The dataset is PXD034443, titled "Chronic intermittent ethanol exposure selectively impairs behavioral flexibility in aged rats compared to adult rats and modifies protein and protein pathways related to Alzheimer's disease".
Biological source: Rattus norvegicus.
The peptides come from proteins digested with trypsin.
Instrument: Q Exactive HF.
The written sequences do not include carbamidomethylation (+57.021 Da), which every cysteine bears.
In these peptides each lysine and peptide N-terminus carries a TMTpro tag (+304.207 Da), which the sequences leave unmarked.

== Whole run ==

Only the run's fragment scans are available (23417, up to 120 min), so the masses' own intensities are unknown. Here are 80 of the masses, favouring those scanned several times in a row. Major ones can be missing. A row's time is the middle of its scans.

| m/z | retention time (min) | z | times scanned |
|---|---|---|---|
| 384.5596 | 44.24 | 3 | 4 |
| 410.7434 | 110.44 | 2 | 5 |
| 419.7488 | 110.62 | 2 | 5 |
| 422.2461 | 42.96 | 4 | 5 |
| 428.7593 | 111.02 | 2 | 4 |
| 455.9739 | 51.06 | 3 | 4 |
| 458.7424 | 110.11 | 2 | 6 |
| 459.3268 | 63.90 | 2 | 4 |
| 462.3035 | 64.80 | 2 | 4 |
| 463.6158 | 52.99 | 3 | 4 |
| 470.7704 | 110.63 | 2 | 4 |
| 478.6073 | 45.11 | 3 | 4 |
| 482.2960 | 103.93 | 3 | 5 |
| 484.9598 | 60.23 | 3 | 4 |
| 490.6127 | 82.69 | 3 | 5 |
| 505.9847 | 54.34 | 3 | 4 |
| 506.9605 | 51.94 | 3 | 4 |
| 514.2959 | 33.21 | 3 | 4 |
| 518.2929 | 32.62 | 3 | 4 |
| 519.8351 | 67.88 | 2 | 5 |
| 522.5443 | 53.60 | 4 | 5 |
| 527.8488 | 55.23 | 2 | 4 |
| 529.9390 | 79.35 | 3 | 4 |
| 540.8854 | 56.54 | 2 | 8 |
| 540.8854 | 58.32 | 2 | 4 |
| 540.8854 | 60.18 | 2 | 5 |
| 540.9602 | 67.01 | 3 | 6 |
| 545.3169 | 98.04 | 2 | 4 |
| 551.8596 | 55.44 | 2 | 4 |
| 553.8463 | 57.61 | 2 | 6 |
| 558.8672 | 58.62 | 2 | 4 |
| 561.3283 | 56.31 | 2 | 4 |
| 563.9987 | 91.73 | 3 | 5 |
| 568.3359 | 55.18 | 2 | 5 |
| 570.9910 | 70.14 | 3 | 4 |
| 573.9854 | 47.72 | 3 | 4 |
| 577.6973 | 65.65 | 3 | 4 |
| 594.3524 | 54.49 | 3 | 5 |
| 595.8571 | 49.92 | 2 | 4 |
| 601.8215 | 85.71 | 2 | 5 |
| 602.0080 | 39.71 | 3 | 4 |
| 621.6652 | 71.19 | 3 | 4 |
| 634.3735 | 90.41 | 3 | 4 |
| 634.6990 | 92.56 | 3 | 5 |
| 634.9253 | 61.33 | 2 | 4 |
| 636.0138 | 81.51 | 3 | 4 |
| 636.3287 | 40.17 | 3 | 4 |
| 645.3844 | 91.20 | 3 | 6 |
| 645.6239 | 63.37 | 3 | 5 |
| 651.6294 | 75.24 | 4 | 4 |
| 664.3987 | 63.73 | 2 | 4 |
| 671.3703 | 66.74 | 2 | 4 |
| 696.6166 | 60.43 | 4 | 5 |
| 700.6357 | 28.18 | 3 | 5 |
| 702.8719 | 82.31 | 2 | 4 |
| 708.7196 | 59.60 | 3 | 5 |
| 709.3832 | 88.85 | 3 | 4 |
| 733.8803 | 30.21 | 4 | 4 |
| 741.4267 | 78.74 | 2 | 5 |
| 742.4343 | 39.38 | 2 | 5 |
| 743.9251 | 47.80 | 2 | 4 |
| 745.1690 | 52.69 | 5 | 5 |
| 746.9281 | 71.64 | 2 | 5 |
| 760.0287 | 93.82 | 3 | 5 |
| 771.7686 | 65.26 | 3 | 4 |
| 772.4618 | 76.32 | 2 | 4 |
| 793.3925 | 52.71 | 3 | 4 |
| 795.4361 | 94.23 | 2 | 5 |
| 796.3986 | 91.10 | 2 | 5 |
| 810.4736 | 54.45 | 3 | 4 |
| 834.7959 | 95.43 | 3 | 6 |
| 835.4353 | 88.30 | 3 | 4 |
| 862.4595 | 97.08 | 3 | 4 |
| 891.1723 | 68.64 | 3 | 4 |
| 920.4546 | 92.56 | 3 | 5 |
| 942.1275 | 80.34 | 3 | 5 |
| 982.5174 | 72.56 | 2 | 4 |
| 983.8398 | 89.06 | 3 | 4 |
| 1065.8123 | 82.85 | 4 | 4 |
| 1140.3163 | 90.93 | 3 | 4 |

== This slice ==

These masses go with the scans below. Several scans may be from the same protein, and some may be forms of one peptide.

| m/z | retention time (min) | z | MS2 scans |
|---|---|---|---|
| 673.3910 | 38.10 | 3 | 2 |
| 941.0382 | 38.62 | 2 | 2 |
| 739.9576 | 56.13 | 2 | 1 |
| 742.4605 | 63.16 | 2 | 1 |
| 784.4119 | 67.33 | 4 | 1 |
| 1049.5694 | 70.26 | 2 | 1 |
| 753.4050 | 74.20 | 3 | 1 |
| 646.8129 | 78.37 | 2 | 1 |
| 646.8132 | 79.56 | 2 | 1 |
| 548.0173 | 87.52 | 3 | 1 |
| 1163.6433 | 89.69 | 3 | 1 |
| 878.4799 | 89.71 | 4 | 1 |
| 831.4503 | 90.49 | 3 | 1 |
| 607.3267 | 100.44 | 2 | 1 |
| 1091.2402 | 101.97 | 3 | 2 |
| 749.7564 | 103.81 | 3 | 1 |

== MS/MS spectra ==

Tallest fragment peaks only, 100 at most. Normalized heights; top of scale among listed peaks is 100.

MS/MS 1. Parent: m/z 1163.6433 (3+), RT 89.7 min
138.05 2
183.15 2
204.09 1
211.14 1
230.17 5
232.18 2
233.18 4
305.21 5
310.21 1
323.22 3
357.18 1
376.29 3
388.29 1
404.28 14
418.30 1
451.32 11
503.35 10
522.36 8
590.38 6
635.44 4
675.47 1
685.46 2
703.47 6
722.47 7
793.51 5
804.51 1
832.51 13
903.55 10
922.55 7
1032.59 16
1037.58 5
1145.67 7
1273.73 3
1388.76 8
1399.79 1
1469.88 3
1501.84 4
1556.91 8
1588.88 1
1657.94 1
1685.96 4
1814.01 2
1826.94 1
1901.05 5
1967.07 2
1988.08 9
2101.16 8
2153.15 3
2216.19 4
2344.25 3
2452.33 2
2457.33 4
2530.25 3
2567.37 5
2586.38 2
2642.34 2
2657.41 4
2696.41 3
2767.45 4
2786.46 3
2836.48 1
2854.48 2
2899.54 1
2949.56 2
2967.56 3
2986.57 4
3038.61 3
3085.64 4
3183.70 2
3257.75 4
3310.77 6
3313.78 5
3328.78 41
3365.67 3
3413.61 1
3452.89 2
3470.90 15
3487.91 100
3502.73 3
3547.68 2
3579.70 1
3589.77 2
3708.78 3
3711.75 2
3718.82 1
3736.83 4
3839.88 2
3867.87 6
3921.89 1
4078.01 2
Shortlist:
1. VVSLEAELQDISSQESKDEASLAK [0.99]
Source protein: Unconventional myosin-XVIIIa (Myo18a, D3ZFD0)
Identified fragments: {"b7": 1032.59, "b1": 404.28, "b5": 832.51, "y1": 451.32, "b6": 903.55, "b2": 503.35, "y13": 1988.08, "b10": 1388.76, "y14": 2101.16, "y2": 522.36, "y9": 1556.91, "b8": 1145.67, "y6": 922.55, "y4": 722.47, "b3": 590.38, "b4": 703.47, "b18": 2567.37, "y5": 793.51, "y7": 1037.58, "y12": 1901.05, "cleaved tag": 305.21, "y23": 3085.64, "y15": 2216.19, "y17": 2457.33, "b20": 2767.45, "y3": 635.44, "y22": 2986.57, "y19": 2657.41, "y10": 1685.96, "b11": 1501.84, "a1": 376.29, "b9": 1273.73, "b19": 2696.41, "b23": 3038.61, "b22": 2967.56, "y20": 2786.46, "y16": 2344.25, "y8": 1469.88, "y11": 1814.01, "b21": 2854.48, "b4-H2O": 685.46, "y18": 2586.38, "b22-H2O": 2949.56, "b17": 2452.33, "b12": 1588.88, "y21": 2899.54, "b21-H2O": 2836.48, "a5": 804.51, "internal-LQD": 357.18, "a4": 675.47}

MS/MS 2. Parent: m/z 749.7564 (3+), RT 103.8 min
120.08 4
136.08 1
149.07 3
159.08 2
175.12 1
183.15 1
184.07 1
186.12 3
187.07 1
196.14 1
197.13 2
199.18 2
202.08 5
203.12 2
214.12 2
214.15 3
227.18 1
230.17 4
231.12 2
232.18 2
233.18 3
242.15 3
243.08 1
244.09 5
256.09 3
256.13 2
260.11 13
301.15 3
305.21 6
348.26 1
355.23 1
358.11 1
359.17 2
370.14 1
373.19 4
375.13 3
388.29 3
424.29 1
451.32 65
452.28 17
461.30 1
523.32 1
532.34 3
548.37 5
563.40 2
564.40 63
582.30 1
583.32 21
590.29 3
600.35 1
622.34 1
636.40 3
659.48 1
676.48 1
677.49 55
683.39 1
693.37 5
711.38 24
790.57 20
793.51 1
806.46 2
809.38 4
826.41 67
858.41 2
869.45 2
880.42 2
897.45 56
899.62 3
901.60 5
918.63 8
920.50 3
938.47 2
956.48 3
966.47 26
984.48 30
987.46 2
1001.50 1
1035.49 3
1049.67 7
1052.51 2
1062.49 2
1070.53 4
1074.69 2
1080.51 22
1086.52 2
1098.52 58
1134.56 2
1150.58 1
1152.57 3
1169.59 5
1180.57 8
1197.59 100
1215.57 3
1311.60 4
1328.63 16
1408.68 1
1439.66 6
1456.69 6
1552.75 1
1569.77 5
Shortlist:
1. FMQDASNVMQILLK isolated at M+1 [0.99]
Source protein: Ran-binding protein 6 (Ranbp6, D4A634)
Identified fragments: {"b8": 1197.59, "b4": 826.41, "y1": 451.32, "y2": 564.40, "b7": 1098.52, "b5": 897.45, "y3": 677.49, "b6": 984.48, "b6-H2O": 966.47, "b3": 711.38, "b7-H2O": 1080.51, "b2": 583.32, "y4": 790.57, "b1": 452.28, "b9": 1328.63, "internal-MQ": 260.11, "y5": 918.63, "b8-NH3": 1180.57, "y6": 1049.67, "b10-NH3": 1439.66, "b10": 1456.69, "cleaved tag": 305.21, "a8": 1169.59, "b11": 1569.77, "y5-NH3": 901.60, "internal-QD": 244.09, "internal-SN": 202.08, "b3-H2O": 693.37, "internal-MQI": 373.19, "a7": 1070.53, "b4-NH3": 809.38, "b9-NH3": 1311.60, "immonium F": 120.08, "internal-QI-CO": 214.15, "internal-NV-CO": 186.12, "a6": 956.48, "internal-QI": 242.15, "internal-SNV": 301.15, "internal-MQD": 375.13, "internal-NV": 214.12, "internal-IL-CO": 199.18, "internal-VMQ": 359.17, "internal-AS": 159.08, "internal-VM-CO": 203.12, "a5": 869.45, "b5-NH3": 880.42, "internal-VM": 231.12, "internal-IL": 227.18, "y3-H2O": 659.48, "internal-SN-H2O": 184.07, "internal-QIL": 355.23, "a3": 683.39, "a1": 424.29, "internal-DA": 187.07, "b11-NH3": 1552.75}

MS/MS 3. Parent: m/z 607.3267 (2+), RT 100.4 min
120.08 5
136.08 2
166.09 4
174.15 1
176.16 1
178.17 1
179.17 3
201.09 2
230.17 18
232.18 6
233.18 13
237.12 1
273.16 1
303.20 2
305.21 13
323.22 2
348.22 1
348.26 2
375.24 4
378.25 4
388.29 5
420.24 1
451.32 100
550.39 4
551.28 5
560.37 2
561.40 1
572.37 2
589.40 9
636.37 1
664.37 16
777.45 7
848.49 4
Shortlist:
1. DMLLAEAF [0.99]
Source protein: Unconventional myosin-XVIIIa (Myo18a, D3ZFD0)
Identified fragments: {"b3": 664.37, "cleaved tag": 305.21, "b4": 777.45, "immonium F": 120.08, "b2": 551.28, "b5": 848.49, "y1": 166.09, "b1": 420.24, "y2": 237.12, "a3": 636.37}

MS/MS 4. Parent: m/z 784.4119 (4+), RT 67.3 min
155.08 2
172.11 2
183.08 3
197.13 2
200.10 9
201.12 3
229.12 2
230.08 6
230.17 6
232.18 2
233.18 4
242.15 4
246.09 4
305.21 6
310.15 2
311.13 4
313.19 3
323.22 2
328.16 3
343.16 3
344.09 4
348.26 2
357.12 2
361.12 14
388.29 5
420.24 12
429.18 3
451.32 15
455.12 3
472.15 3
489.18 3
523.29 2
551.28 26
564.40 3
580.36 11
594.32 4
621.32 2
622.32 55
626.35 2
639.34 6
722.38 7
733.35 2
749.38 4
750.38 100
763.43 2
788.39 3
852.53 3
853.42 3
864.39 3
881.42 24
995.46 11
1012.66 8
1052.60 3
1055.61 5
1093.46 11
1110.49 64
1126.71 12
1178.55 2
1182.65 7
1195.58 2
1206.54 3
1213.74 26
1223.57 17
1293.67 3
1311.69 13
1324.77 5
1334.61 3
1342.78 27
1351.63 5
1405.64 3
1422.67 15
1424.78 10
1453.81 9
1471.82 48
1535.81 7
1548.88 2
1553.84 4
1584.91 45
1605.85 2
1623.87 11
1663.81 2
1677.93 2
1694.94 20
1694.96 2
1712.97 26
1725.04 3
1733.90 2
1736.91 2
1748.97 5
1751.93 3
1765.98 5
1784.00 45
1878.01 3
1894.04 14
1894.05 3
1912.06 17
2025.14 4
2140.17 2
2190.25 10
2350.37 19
Shortlist:
1. DMAQMNDLQAQLEESNKEK [0.99]
Source protein: Unconventional myosin-XVIIIa (Myo18a, D3ZFD0)
Identified fragments: {"b4": 750.38, "b7": 1110.49, "b3": 622.32, "y7": 1471.82, "y10": 1784.00, "y8": 1584.91, "y6": 1342.78, "y5": 1213.74, "b2": 551.28, "y9": 1712.97, "b5": 881.42, "y11": 1912.06, "b8": 1223.57, "y1": 451.32, "b10": 1422.67, "internal-MND": 361.12, "b1": 420.24, "y4": 1126.71, "y2": 580.36, "b7-NH3": 1093.46, "b6": 995.46, "y7-H2O": 1453.81, "internal-AQ": 200.10, "y3": 1012.66, "a4": 722.38, "cleaved tag": 305.21, "internal-ND": 230.08, "y10-H2O": 1765.98, "y6-H2O": 1324.77, "b9": 1351.63, "internal-LQ": 242.15, "a3": 594.32, "y12": 2025.14, "internal-MN": 246.09, "internal-DL-CO": 201.12, "b8-NH3": 1206.54, "internal-QAQ": 328.16, "internal-QMND": 489.18, "internal-NDL": 343.16, "b10-NH3": 1405.64, "b9-NH3": 1334.61, "a5": 853.42, "b5-NH3": 864.39, "y11-H2O": 1894.05, "internal-LQA": 313.19, "b12": 1663.81, "y9-H2O": 1694.96, "internal-ESNK": 763.43, "b4-NH3": 733.35, "y13": 2140.17, "internal-DL": 229.12, "a2": 523.29, "internal-AQ-CO": 172.11, "a8": 1195.58}

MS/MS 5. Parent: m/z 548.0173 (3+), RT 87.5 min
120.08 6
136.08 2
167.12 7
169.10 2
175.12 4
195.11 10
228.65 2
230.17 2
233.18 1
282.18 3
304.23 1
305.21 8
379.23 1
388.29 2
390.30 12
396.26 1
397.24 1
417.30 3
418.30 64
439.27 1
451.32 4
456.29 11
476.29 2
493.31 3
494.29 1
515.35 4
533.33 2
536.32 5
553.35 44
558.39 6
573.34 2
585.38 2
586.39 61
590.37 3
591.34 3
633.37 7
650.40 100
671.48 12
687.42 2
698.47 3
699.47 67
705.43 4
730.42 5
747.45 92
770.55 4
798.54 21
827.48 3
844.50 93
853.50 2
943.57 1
Shortlist:
1. LPALVPPPPPALR [0.99]
Source protein: Unconventional myosin-XVIIIa (Myo18a, D3ZFD0)
Identified fragments: {"y6": 650.40, "y8": 844.50, "y7": 747.45, "b4": 699.47, "b1": 418.30, "b3": 586.39, "y5": 553.35, "b5": 798.54, "a1": 390.30, "a4": 671.48, "y4": 456.29, "internal-PP": 195.11, "cleaved tag": 305.21, "internal-PP-CO": 167.12, "y6-NH3": 633.37, "a3": 558.39, "y7-NH3": 730.42, "y5-NH3": 536.32, "y1": 175.12, "b2": 515.35, "a5": 770.55, "y8-NH3": 827.48, "internal-PAL": 282.18, "internal-PA": 169.10, "internal-PPPPAL": 573.34, "y4(2+)": 228.65, "internal-PPPAL": 476.29, "y4-NH3": 439.27, "y9": 943.57, "internal-PPAL": 379.23}

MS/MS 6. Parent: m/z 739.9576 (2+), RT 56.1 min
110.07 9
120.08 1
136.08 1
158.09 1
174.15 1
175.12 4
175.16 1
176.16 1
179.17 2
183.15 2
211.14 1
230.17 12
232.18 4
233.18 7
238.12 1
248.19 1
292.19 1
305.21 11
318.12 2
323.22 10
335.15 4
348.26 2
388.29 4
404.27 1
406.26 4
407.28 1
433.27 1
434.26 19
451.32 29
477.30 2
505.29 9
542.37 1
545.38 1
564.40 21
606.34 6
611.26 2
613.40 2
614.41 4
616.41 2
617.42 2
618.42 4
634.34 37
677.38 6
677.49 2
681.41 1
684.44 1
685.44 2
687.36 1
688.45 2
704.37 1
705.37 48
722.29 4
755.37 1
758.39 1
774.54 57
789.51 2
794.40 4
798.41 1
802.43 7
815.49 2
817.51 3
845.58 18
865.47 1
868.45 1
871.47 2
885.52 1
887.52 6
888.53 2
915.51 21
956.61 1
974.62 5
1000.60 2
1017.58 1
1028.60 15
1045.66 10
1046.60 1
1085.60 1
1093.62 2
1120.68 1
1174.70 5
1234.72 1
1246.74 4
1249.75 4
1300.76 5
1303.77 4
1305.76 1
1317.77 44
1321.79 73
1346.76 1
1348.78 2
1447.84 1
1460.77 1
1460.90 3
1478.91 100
Shortlist:
1. EAEAPILK [0.99]
Source protein: Apoptotic chromatin condensation inducer in the nucleus (Acin1, E9PST5)
Identified fragments: {"precursor": 1478.91, "y4": 774.54, "b4": 705.37, "b3": 634.34, "y1": 451.32, "b6": 915.51, "y2": 564.40, "b1": 434.26, "y5": 845.58, "b7": 1028.60, "cleaved tag": 305.21, "y7": 1045.66, "b2": 505.29, "b5": 802.43, "a4": 677.38, "a3": 606.34, "a6": 887.52, "y6": 974.62, "a1": 406.26, "y3": 677.49, "a7": 1000.60, "a2": 477.30, "internal-PI-CO": 183.15, "y6-H2O": 956.61, "internal-PI": 211.14, "b4-H2O": 687.36}

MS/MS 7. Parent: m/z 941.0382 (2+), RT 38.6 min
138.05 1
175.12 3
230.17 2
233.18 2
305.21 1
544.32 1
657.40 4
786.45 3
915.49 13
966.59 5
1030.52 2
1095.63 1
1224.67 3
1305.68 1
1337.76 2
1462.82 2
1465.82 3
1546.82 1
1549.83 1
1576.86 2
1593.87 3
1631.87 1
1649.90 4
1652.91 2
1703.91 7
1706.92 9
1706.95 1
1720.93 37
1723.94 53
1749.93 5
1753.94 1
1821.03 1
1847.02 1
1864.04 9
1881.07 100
Shortlist:
1. NKDEEIQQLR [0.99]
Source protein: Unconventional myosin-XVIIIa (Myo18a, D3ZFD0)
Identified fragments: {"precursor": 1881.07, "y7": 915.49, "b3": 966.59, "y5": 657.40, "y1": 175.12, "y6": 786.45, "b7": 1465.82, "b8": 1593.87, "b5": 1224.67, "b8-NH3": 1576.86, "b6": 1337.76, "y8": 1030.52, "y9": 1462.82, "y4": 544.32, "b9": 1706.95, "cleaved tag": 305.21, "b4": 1095.63}

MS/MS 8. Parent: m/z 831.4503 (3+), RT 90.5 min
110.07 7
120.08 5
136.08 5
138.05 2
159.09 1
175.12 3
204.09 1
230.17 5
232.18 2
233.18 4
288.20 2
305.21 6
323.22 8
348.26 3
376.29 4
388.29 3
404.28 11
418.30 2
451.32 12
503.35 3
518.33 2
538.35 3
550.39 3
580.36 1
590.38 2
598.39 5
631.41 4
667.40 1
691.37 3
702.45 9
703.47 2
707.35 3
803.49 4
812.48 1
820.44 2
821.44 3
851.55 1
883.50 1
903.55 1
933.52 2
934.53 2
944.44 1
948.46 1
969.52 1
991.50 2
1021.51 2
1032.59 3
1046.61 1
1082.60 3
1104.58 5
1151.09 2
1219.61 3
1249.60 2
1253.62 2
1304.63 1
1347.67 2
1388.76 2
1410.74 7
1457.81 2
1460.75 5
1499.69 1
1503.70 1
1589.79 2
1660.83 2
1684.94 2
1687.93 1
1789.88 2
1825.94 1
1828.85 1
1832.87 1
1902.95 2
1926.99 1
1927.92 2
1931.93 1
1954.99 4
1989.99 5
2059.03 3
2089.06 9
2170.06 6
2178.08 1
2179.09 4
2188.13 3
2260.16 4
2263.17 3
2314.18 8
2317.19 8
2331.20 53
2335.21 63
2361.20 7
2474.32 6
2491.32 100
Compared with scan 1, this peptide measures about 996.58 Da lighter. Shared peaks include scan 1's b1, b2, b3, b4, b6, b7 and y1. Shifted by that mass: that scan's y15 to 1219.61 (y8 here), y16 to 1347.67 (y9 here), y17 to 1460.75 (y10 here), y18 to 1589.79 (y11 here), y19 to 1660.83 (y12 here).
Shortlist:
1. VVSLEAELQDISSQESK, carrying a sodium ion in place of a proton (+21.982 Da) at an undetermined site [0.90]
Source protein: Unconventional myosin-XVIIIa (Myo18a, D3ZFD0)
Identified fragments: {"y1": 451.32, "b1": 404.28, "y16": 2089.06, "b10": 1410.74, "cleaved tag": 305.21, "y15": 1989.99, "y10": 1460.75, "a1": 376.29, "b15": 1954.99, "b2": 503.35, "y8": 1219.61, "b7": 1032.59, "y7": 1082.60, "y2": 538.35, "b3": 590.38, "y13": 1789.88, "y9": 1347.67, "y14": 1902.95, "y11": 1589.79, "b4": 703.47, "y12": 1660.83, "b14": 1825.94, "b6": 903.55, "y3": 667.40, "y6": 969.52, "a15": 1926.99}

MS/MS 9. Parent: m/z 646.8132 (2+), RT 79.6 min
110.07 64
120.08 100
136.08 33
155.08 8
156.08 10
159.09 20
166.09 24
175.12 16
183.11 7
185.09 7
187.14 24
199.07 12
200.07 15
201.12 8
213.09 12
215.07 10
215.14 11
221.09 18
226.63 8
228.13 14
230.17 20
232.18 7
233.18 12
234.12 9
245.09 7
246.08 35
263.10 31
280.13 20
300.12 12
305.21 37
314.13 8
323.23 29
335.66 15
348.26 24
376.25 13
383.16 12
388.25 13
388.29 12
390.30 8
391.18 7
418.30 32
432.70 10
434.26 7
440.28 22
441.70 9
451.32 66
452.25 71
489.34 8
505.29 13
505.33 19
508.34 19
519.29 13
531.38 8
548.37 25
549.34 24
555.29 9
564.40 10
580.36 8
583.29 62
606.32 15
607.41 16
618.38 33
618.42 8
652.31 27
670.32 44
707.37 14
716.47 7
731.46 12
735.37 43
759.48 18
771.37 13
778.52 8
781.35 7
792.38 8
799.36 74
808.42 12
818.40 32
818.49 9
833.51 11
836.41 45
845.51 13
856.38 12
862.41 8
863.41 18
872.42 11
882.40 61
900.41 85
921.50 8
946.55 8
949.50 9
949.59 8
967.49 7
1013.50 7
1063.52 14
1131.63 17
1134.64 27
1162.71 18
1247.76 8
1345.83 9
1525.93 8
Shortlist:
1. M(+15.99)MSETLNF [0.98]
Source protein: Carboxypeptidase E (Cpe, P15087)
Identified fragments: {"immonium F": 120.08, "b5": 900.41, "b4": 799.36, "b1": 452.25, "b2": 583.29, "b5-H2O": 882.40, "b5-CH4SO": 836.41, "b3": 670.32, "b4-CH4SO": 735.37, "cleaved tag": 305.21, "y2-NH3": 263.10, "b3-H2O": 652.31, "y1": 166.09, "y2": 280.13, "b3-CH4SO": 606.32, "b2-CH4SO": 519.29, "a4": 771.37, "a5": 872.42, "a2": 555.29, "b6-CH4SO": 949.50, "b4-H2O": 781.35, "b6": 1013.50}

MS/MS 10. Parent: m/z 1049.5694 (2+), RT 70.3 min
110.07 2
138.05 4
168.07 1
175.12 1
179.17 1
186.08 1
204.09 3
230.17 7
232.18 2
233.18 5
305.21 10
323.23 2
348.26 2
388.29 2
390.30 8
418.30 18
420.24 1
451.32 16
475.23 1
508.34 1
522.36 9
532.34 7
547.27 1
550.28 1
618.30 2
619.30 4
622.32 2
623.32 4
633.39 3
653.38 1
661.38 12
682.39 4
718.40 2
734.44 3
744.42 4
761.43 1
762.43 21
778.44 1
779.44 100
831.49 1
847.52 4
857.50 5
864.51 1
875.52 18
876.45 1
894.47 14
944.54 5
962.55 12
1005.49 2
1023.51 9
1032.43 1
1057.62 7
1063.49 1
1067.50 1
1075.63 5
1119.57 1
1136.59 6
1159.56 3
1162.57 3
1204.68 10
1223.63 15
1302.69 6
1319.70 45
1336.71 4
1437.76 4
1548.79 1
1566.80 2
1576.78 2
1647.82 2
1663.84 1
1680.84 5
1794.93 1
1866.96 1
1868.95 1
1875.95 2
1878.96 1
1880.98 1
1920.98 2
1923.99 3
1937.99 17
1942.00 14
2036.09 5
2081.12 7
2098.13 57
Shortlist:
1. INETISLEDPCAK [0.99]
Source protein: Ran-binding protein 6 (Ranbp6, D4A634)
Identified fragments: {"y4": 779.44, "precursor": 2098.13, "b9": 1319.70, "b4": 762.43, "b5": 875.52, "b1": 418.30, "y1": 451.32, "y8": 1223.63, "y5": 894.47, "b6": 962.55, "b3": 661.38, "b8": 1204.68, "cleaved tag": 305.21, "y2": 522.36, "y6": 1023.51, "a1": 390.30, "b7-H2O": 1057.62, "b2": 532.34, "y7": 1136.59, "b9-NH3": 1302.69, "b7": 1075.63, "b5-H2O": 857.50, "b6-H2O": 944.54, "y12": 1680.84, "y9": 1336.71, "y10": 1437.76, "y3": 682.39, "a5": 847.52, "b4-H2O": 744.42, "a3": 633.39, "a4": 734.44, "b12": 1647.82, "y6-H2O": 1005.49, "b11": 1576.78, "y11": 1566.80, "y11-H2O": 1548.79, "y7-NH3": 1119.57, "y4-H2O": 761.43, "y5-H2O": 876.45}

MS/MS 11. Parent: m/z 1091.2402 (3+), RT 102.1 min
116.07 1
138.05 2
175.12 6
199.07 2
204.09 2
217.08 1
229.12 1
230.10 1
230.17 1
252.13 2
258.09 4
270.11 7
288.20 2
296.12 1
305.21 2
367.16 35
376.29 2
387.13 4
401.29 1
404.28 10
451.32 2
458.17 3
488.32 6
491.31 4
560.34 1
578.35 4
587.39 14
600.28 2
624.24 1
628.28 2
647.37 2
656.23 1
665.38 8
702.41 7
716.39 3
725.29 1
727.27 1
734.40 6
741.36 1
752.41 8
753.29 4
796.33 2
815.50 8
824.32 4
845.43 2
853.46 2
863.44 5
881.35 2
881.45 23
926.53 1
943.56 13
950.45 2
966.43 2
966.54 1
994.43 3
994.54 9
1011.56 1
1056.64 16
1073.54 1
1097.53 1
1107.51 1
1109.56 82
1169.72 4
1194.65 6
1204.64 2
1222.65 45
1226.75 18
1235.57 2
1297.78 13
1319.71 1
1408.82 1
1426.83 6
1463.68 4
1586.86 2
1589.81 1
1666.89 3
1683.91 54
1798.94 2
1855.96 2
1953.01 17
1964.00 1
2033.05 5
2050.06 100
Shortlist:
1. VSSSSELDLPPGDPCEAGLLQLDVSLLR [0.99]
Source protein: Unconventional myosin-XVIIIa (Myo18a, D3ZFD0)
Identified fragments: {"y19": 2050.06, "b8": 1109.56, "y15": 1683.91, "b9": 1222.65, "internal-PPGD": 367.16, "b6": 881.45, "y11": 1226.75, "y18": 1953.01, "y9": 1056.64, "y5": 587.39, "y12": 1297.78, "y8": 943.56, "b1": 404.28, "b7": 994.54, "y7": 815.50, "b4": 665.38, "b5": 752.41, "y6": 702.41, "internal-PGD": 270.11, "a9": 1194.65, "b5-H2O": 734.40, "y13": 1426.83, "y4": 488.32, "y1": 175.12, "b6-H2O": 863.44, "y19-NH3": 2033.05, "y10": 1169.72, "internal-PCE": 387.13, "b3": 578.35, "b2": 491.31, "internal-PC": 258.09, "y15-NH3": 1666.89, "internal-PCEA": 458.17, "y17": 1855.96, "a6": 853.46, "b9-H2O": 1204.64, "b4-H2O": 647.37, "internal-PPG": 252.13, "a1": 376.29, "y2": 288.20, "internal-PCEAGL": 628.28, "y14": 1586.86, "y16": 1798.94, "internal-SE-H2O": 199.07, "cleaved tag": 305.21, "y3": 401.29, "y8-NH3": 926.53, "internal-SE": 217.08, "internal-PC-CO": 230.10, "internal-PGDPCE": 656.23, "internal-PPGDPC": 624.24, "internal-LD": 229.12, "b10": 1319.71, "b3-H2O": 560.34, "y13-H2O": 1408.82, "a7": 966.54}

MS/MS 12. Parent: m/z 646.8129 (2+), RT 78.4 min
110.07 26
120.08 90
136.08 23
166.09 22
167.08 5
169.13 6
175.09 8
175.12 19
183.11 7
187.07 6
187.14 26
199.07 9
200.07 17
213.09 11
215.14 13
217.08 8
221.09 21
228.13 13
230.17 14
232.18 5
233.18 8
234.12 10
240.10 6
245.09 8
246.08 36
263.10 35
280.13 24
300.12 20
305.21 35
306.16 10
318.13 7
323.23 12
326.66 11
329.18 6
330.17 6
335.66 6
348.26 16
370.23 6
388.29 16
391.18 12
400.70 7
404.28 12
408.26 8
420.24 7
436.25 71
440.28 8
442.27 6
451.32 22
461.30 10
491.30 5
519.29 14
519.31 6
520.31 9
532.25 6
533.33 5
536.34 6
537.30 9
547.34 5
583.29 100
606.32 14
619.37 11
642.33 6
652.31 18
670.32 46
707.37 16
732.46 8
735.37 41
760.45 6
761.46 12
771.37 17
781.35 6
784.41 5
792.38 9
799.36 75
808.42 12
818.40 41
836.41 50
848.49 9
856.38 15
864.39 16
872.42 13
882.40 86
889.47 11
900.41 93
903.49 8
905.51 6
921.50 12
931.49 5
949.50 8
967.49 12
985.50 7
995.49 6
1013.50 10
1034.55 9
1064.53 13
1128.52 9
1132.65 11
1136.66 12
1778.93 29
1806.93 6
The same precursor as scan 9. A modification may sit on another residue here, which would move the fragments between the two sites. Recurring here: scan 9's b2, b3, b4, b5, b6, y1 and y2.
Shortlist:
1. MM(+15.99)SETLNF [0.98]
Source protein: Carboxypeptidase E (Cpe, P15087)
Identified fragments: {"b2": 583.29, "b5": 900.41, "immonium F": 120.08, "b5-H2O": 882.40, "b4": 799.36, "b1": 436.25, "b5-CH4SO": 836.41, "b3": 670.32, "b4-CH4SO": 735.37, "y2-NH3": 263.10, "cleaved tag": 305.21, "y2": 280.13, "y1": 166.09, "internal-SET-H2O": 300.12, "b3-H2O": 652.31, "a4": 771.37, "b2-CH4SO": 519.29, "b3-CH4SO": 606.32, "a5": 872.42, "b6": 1013.50, "a1": 408.26, "b6-CH4SO": 949.50, "internal-SET": 318.13, "a6": 985.50, "a3": 642.33, "b6-H2O": 995.49, "internal-TLN": 329.18, "b4-H2O": 781.35}

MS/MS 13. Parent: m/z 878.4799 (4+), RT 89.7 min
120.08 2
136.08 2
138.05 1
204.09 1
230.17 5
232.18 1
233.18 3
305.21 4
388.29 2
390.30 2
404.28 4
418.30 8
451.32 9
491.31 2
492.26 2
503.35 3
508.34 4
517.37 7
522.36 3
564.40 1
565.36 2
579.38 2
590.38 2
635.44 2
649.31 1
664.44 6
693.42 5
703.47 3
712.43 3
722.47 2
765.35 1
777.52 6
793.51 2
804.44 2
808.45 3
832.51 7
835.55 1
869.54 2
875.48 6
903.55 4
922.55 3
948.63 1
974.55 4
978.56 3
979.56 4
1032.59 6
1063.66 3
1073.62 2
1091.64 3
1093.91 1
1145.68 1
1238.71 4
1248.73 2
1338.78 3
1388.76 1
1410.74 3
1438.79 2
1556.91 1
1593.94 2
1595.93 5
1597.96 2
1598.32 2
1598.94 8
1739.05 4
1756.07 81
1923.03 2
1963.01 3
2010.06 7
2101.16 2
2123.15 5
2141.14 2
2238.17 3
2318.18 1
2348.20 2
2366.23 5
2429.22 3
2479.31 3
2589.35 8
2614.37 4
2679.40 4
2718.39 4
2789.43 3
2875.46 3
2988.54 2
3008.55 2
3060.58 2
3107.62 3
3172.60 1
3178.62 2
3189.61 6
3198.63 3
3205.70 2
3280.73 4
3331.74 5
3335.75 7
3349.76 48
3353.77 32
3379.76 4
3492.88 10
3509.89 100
Against scan 1, this peptide measures about 21.98 Da heavier. Shared peaks include that scan's b10, y1, y2, y3, y4, y5, y6 and y9. Moved by the same mass: scan 1's b18 to 2589.35, b19 to 2718.39, b20 to 2789.43, b23 to 3060.58, y12 to 1923.03.
Shortlist:
1. VVSLEAELQDISSQESKDEASLAK plus a sodium ion in place of a proton (+21.982 Da), site not determined [0.90]
Source protein: Unconventional myosin-XVIIIa (Myo18a, D3ZFD0)
Identified fragments: {"y1": 451.32, "b18": 2589.35, "b5": 832.51, "y13": 2010.06, "b7": 1032.59, "y14": 2123.15, "y16": 2366.23, "b6": 903.55, "cleaved tag": 305.21, "b1": 404.28, "y19": 2679.40, "b19": 2718.39, "y17": 2479.31, "b4": 703.47, "y2": 522.36, "y23": 3107.62, "y6": 922.55, "b20": 2789.43, "y15": 2238.17, "b2": 503.35, "y12": 1923.03, "b3": 590.38, "b23": 3060.58, "y16-H2O": 2348.20, "y4": 722.47, "y3": 635.44, "y22": 3008.55, "y5": 793.51, "y9": 1556.91, "b10": 1388.76, "b8": 1145.68}

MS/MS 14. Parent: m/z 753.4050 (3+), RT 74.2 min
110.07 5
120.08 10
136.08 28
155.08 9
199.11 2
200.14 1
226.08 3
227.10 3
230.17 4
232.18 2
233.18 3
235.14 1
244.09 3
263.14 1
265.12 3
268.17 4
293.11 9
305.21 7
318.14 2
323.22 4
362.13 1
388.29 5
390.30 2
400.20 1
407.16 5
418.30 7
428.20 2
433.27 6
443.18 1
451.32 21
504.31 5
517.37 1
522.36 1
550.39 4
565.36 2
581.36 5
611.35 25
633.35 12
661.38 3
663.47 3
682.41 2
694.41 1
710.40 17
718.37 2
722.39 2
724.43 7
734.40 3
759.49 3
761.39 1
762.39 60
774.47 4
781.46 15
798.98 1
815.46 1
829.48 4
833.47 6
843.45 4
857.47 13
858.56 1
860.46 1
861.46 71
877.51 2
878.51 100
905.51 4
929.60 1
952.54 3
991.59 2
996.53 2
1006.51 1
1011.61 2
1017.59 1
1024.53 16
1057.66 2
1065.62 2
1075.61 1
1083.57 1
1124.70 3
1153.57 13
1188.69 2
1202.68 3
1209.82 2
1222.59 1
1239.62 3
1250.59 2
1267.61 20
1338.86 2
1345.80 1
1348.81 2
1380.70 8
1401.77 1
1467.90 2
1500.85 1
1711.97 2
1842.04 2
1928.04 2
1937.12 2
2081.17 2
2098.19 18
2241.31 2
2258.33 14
Shortlist:
1. QAEEVYENIPGLCK [0.99]
Source protein: Ran-binding protein 6 (Ranbp6, D4A634)
Identified fragments: {"y5": 878.51, "b5": 861.46, "b4": 762.39, "immonium Y": 136.08, "y2": 611.35, "y1": 451.32, "b8": 1267.61, "b6": 1024.53, "y4": 781.46, "b7": 1153.57, "b3": 633.35, "internal-PG": 155.08, "internal-YE": 293.11, "b9": 1380.70, "cleaved tag": 305.21, "y3": 724.43, "a5": 833.47, "b1": 433.27, "internal-YEN": 407.16, "b2": 504.31, "internal-IPG": 268.17, "b5-H2O": 843.45, "internal-EN-H2O": 226.08, "a4": 734.40, "a8": 1239.62, "internal-YE-CO": 265.12, "internal-EN": 244.09, "internal-PGLC": 428.20, "a6": 996.53, "b8-NH3": 1250.59, "y6": 991.59, "internal-VY": 263.14, "b6-H2O": 1006.51, "internal-VY-CO": 235.14}

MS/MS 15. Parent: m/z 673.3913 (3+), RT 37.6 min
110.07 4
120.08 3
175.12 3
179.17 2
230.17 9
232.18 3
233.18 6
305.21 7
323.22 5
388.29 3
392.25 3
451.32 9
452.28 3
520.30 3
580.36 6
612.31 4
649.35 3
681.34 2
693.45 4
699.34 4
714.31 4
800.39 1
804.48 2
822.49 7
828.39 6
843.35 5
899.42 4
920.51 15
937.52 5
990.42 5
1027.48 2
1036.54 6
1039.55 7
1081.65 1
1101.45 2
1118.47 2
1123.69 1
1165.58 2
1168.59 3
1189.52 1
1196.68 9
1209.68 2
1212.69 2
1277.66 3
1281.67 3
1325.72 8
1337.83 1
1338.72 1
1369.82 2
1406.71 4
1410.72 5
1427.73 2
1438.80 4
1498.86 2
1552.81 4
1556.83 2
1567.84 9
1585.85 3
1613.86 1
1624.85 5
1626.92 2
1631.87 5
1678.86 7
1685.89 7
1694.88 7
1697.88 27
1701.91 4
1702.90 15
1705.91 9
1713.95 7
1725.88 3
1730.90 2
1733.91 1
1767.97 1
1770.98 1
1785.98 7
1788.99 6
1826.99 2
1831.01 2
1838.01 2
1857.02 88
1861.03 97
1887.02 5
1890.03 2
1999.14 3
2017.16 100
Shortlist:
1. SQEKDELEK [0.90]
Source protein: Apoptotic chromatin condensation inducer in the nucleus (Acin1, E9PST5)
Identified fragments: {"y1": 451.32, "b5": 1196.68, "b8": 1567.84, "b6": 1325.72, "y4": 822.49, "cleaved tag": 305.21, "y2": 580.36, "y5": 937.52, "y3": 693.45, "b7": 1438.80, "b1": 392.25, "b3": 649.35, "b2": 520.30, "y6": 1369.82, "y8": 1626.92, "y7": 1498.86, "y4-H2O": 804.48, "b4": 1081.65}

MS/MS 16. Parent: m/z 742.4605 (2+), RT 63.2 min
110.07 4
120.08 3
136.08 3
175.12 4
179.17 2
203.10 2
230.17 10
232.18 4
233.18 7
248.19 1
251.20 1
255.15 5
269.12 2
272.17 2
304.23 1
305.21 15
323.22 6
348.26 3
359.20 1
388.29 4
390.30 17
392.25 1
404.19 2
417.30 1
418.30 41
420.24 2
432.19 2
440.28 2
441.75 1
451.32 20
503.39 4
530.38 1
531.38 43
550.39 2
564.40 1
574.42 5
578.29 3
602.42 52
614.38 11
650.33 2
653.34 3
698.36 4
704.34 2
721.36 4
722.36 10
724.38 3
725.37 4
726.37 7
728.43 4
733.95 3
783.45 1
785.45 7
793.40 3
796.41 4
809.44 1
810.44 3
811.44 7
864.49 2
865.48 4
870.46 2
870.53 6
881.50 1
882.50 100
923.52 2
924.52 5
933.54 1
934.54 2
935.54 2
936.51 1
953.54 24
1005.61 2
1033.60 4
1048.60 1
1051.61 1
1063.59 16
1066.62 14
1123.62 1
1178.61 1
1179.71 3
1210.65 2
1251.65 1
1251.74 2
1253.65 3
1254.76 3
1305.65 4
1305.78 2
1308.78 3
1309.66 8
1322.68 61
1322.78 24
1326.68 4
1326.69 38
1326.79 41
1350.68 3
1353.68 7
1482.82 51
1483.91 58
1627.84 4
Shortlist:
1. LLAPGNYK [0.99]
Source protein: a variant or close relative of Carboxypeptidase E (Cpe, P15087)
Identified fragments: {"y5": 882.50, "precursor": 1483.91, "b3": 602.42, "b2": 531.38, "b1": 418.30, "y6": 953.54, "y1": 451.32, "a1": 390.30, "cleaved tag": 305.21, "y7": 1066.62, "y2": 614.38, "y4": 785.45, "b6": 870.53, "a3": 574.42, "b7": 1033.60, "y3": 728.43, "a2": 503.39, "y5-NH3": 865.48, "precursor-NH3(2+)": 733.95, "immonium Y": 136.08, "a7": 1005.61, "internal-PGN": 269.12, "internal-PGNY": 432.19, "y5(2+)": 441.75, "y6-NH3": 936.51}

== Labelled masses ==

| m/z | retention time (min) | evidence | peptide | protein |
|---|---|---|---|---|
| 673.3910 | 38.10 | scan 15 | SQEKDELEK | Acin1 |
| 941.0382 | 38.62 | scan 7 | NKDEEIQQLR | Myo18a |
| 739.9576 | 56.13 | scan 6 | EAEAPILK | Acin1 |
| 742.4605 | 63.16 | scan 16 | LLAPGNYK | a variant or close relative of Cpe |
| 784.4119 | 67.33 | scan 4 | DMAQMNDLQAQLEESNKEK | Myo18a |
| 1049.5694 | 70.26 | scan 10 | INETISLEDPCAK | Ranbp6 |
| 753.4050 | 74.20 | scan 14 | QAEEVYENIPGLCK | Ranbp6 |
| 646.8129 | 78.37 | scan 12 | MM(+15.99)SETLNF | Cpe |
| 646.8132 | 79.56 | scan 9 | M(+15.99)MSETLNF | Cpe |
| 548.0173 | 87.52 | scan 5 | LPALVPPPPPALR | Myo18a |
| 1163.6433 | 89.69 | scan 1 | VVSLEAELQDISSQESKDEASLAK | Myo18a |
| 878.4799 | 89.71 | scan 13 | VVSLEAELQDISSQESKDEASLAK plus a sodium ion in place of a proton (+21.982 Da), site not determined | Myo18a |
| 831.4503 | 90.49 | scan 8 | VVSLEAELQDISSQESK, carrying a sodium ion in place of a proton (+21.982 Da) at an undetermined site | Myo18a |
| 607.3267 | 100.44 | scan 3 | DMLLAEAF | Myo18a |
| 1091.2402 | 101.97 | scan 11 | VSSSSELDLPPGDPCEAGLLQLDVSLLR | Myo18a |
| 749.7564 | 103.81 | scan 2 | FMQDASNVMQILLK isolated at M+1 | Ranbp6 |

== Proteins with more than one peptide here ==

- Scans 1, 3, 4, 5, 7, 8, 11 and 13: 7 peptides of Unconventional myosin-XVIIIa (Myo18a, D3ZFD0). These scans cover residues 207-219, 1056-1083, 1248-1257, 1479-1486, 1506-1529 and 1762-1780 of its 2044 residues.
- Scans 2, 10 and 14: 3 peptides of Ran-binding protein 6 (Ranbp6, D4A634). These scans cover residues 36-49, 581-594 and 1055-1067 of its 1105 residues.
- Scans 6 and 15: 2 peptides of Apoptotic chromatin condensation inducer in the nucleus (Acin1, E9PST5). These scans cover residues 295-302 and 330-338 of its 1339 residues.
- Scans 9, 12 and 16: 2 peptides of Carboxypeptidase E (Cpe, P15087) or of its close relatives.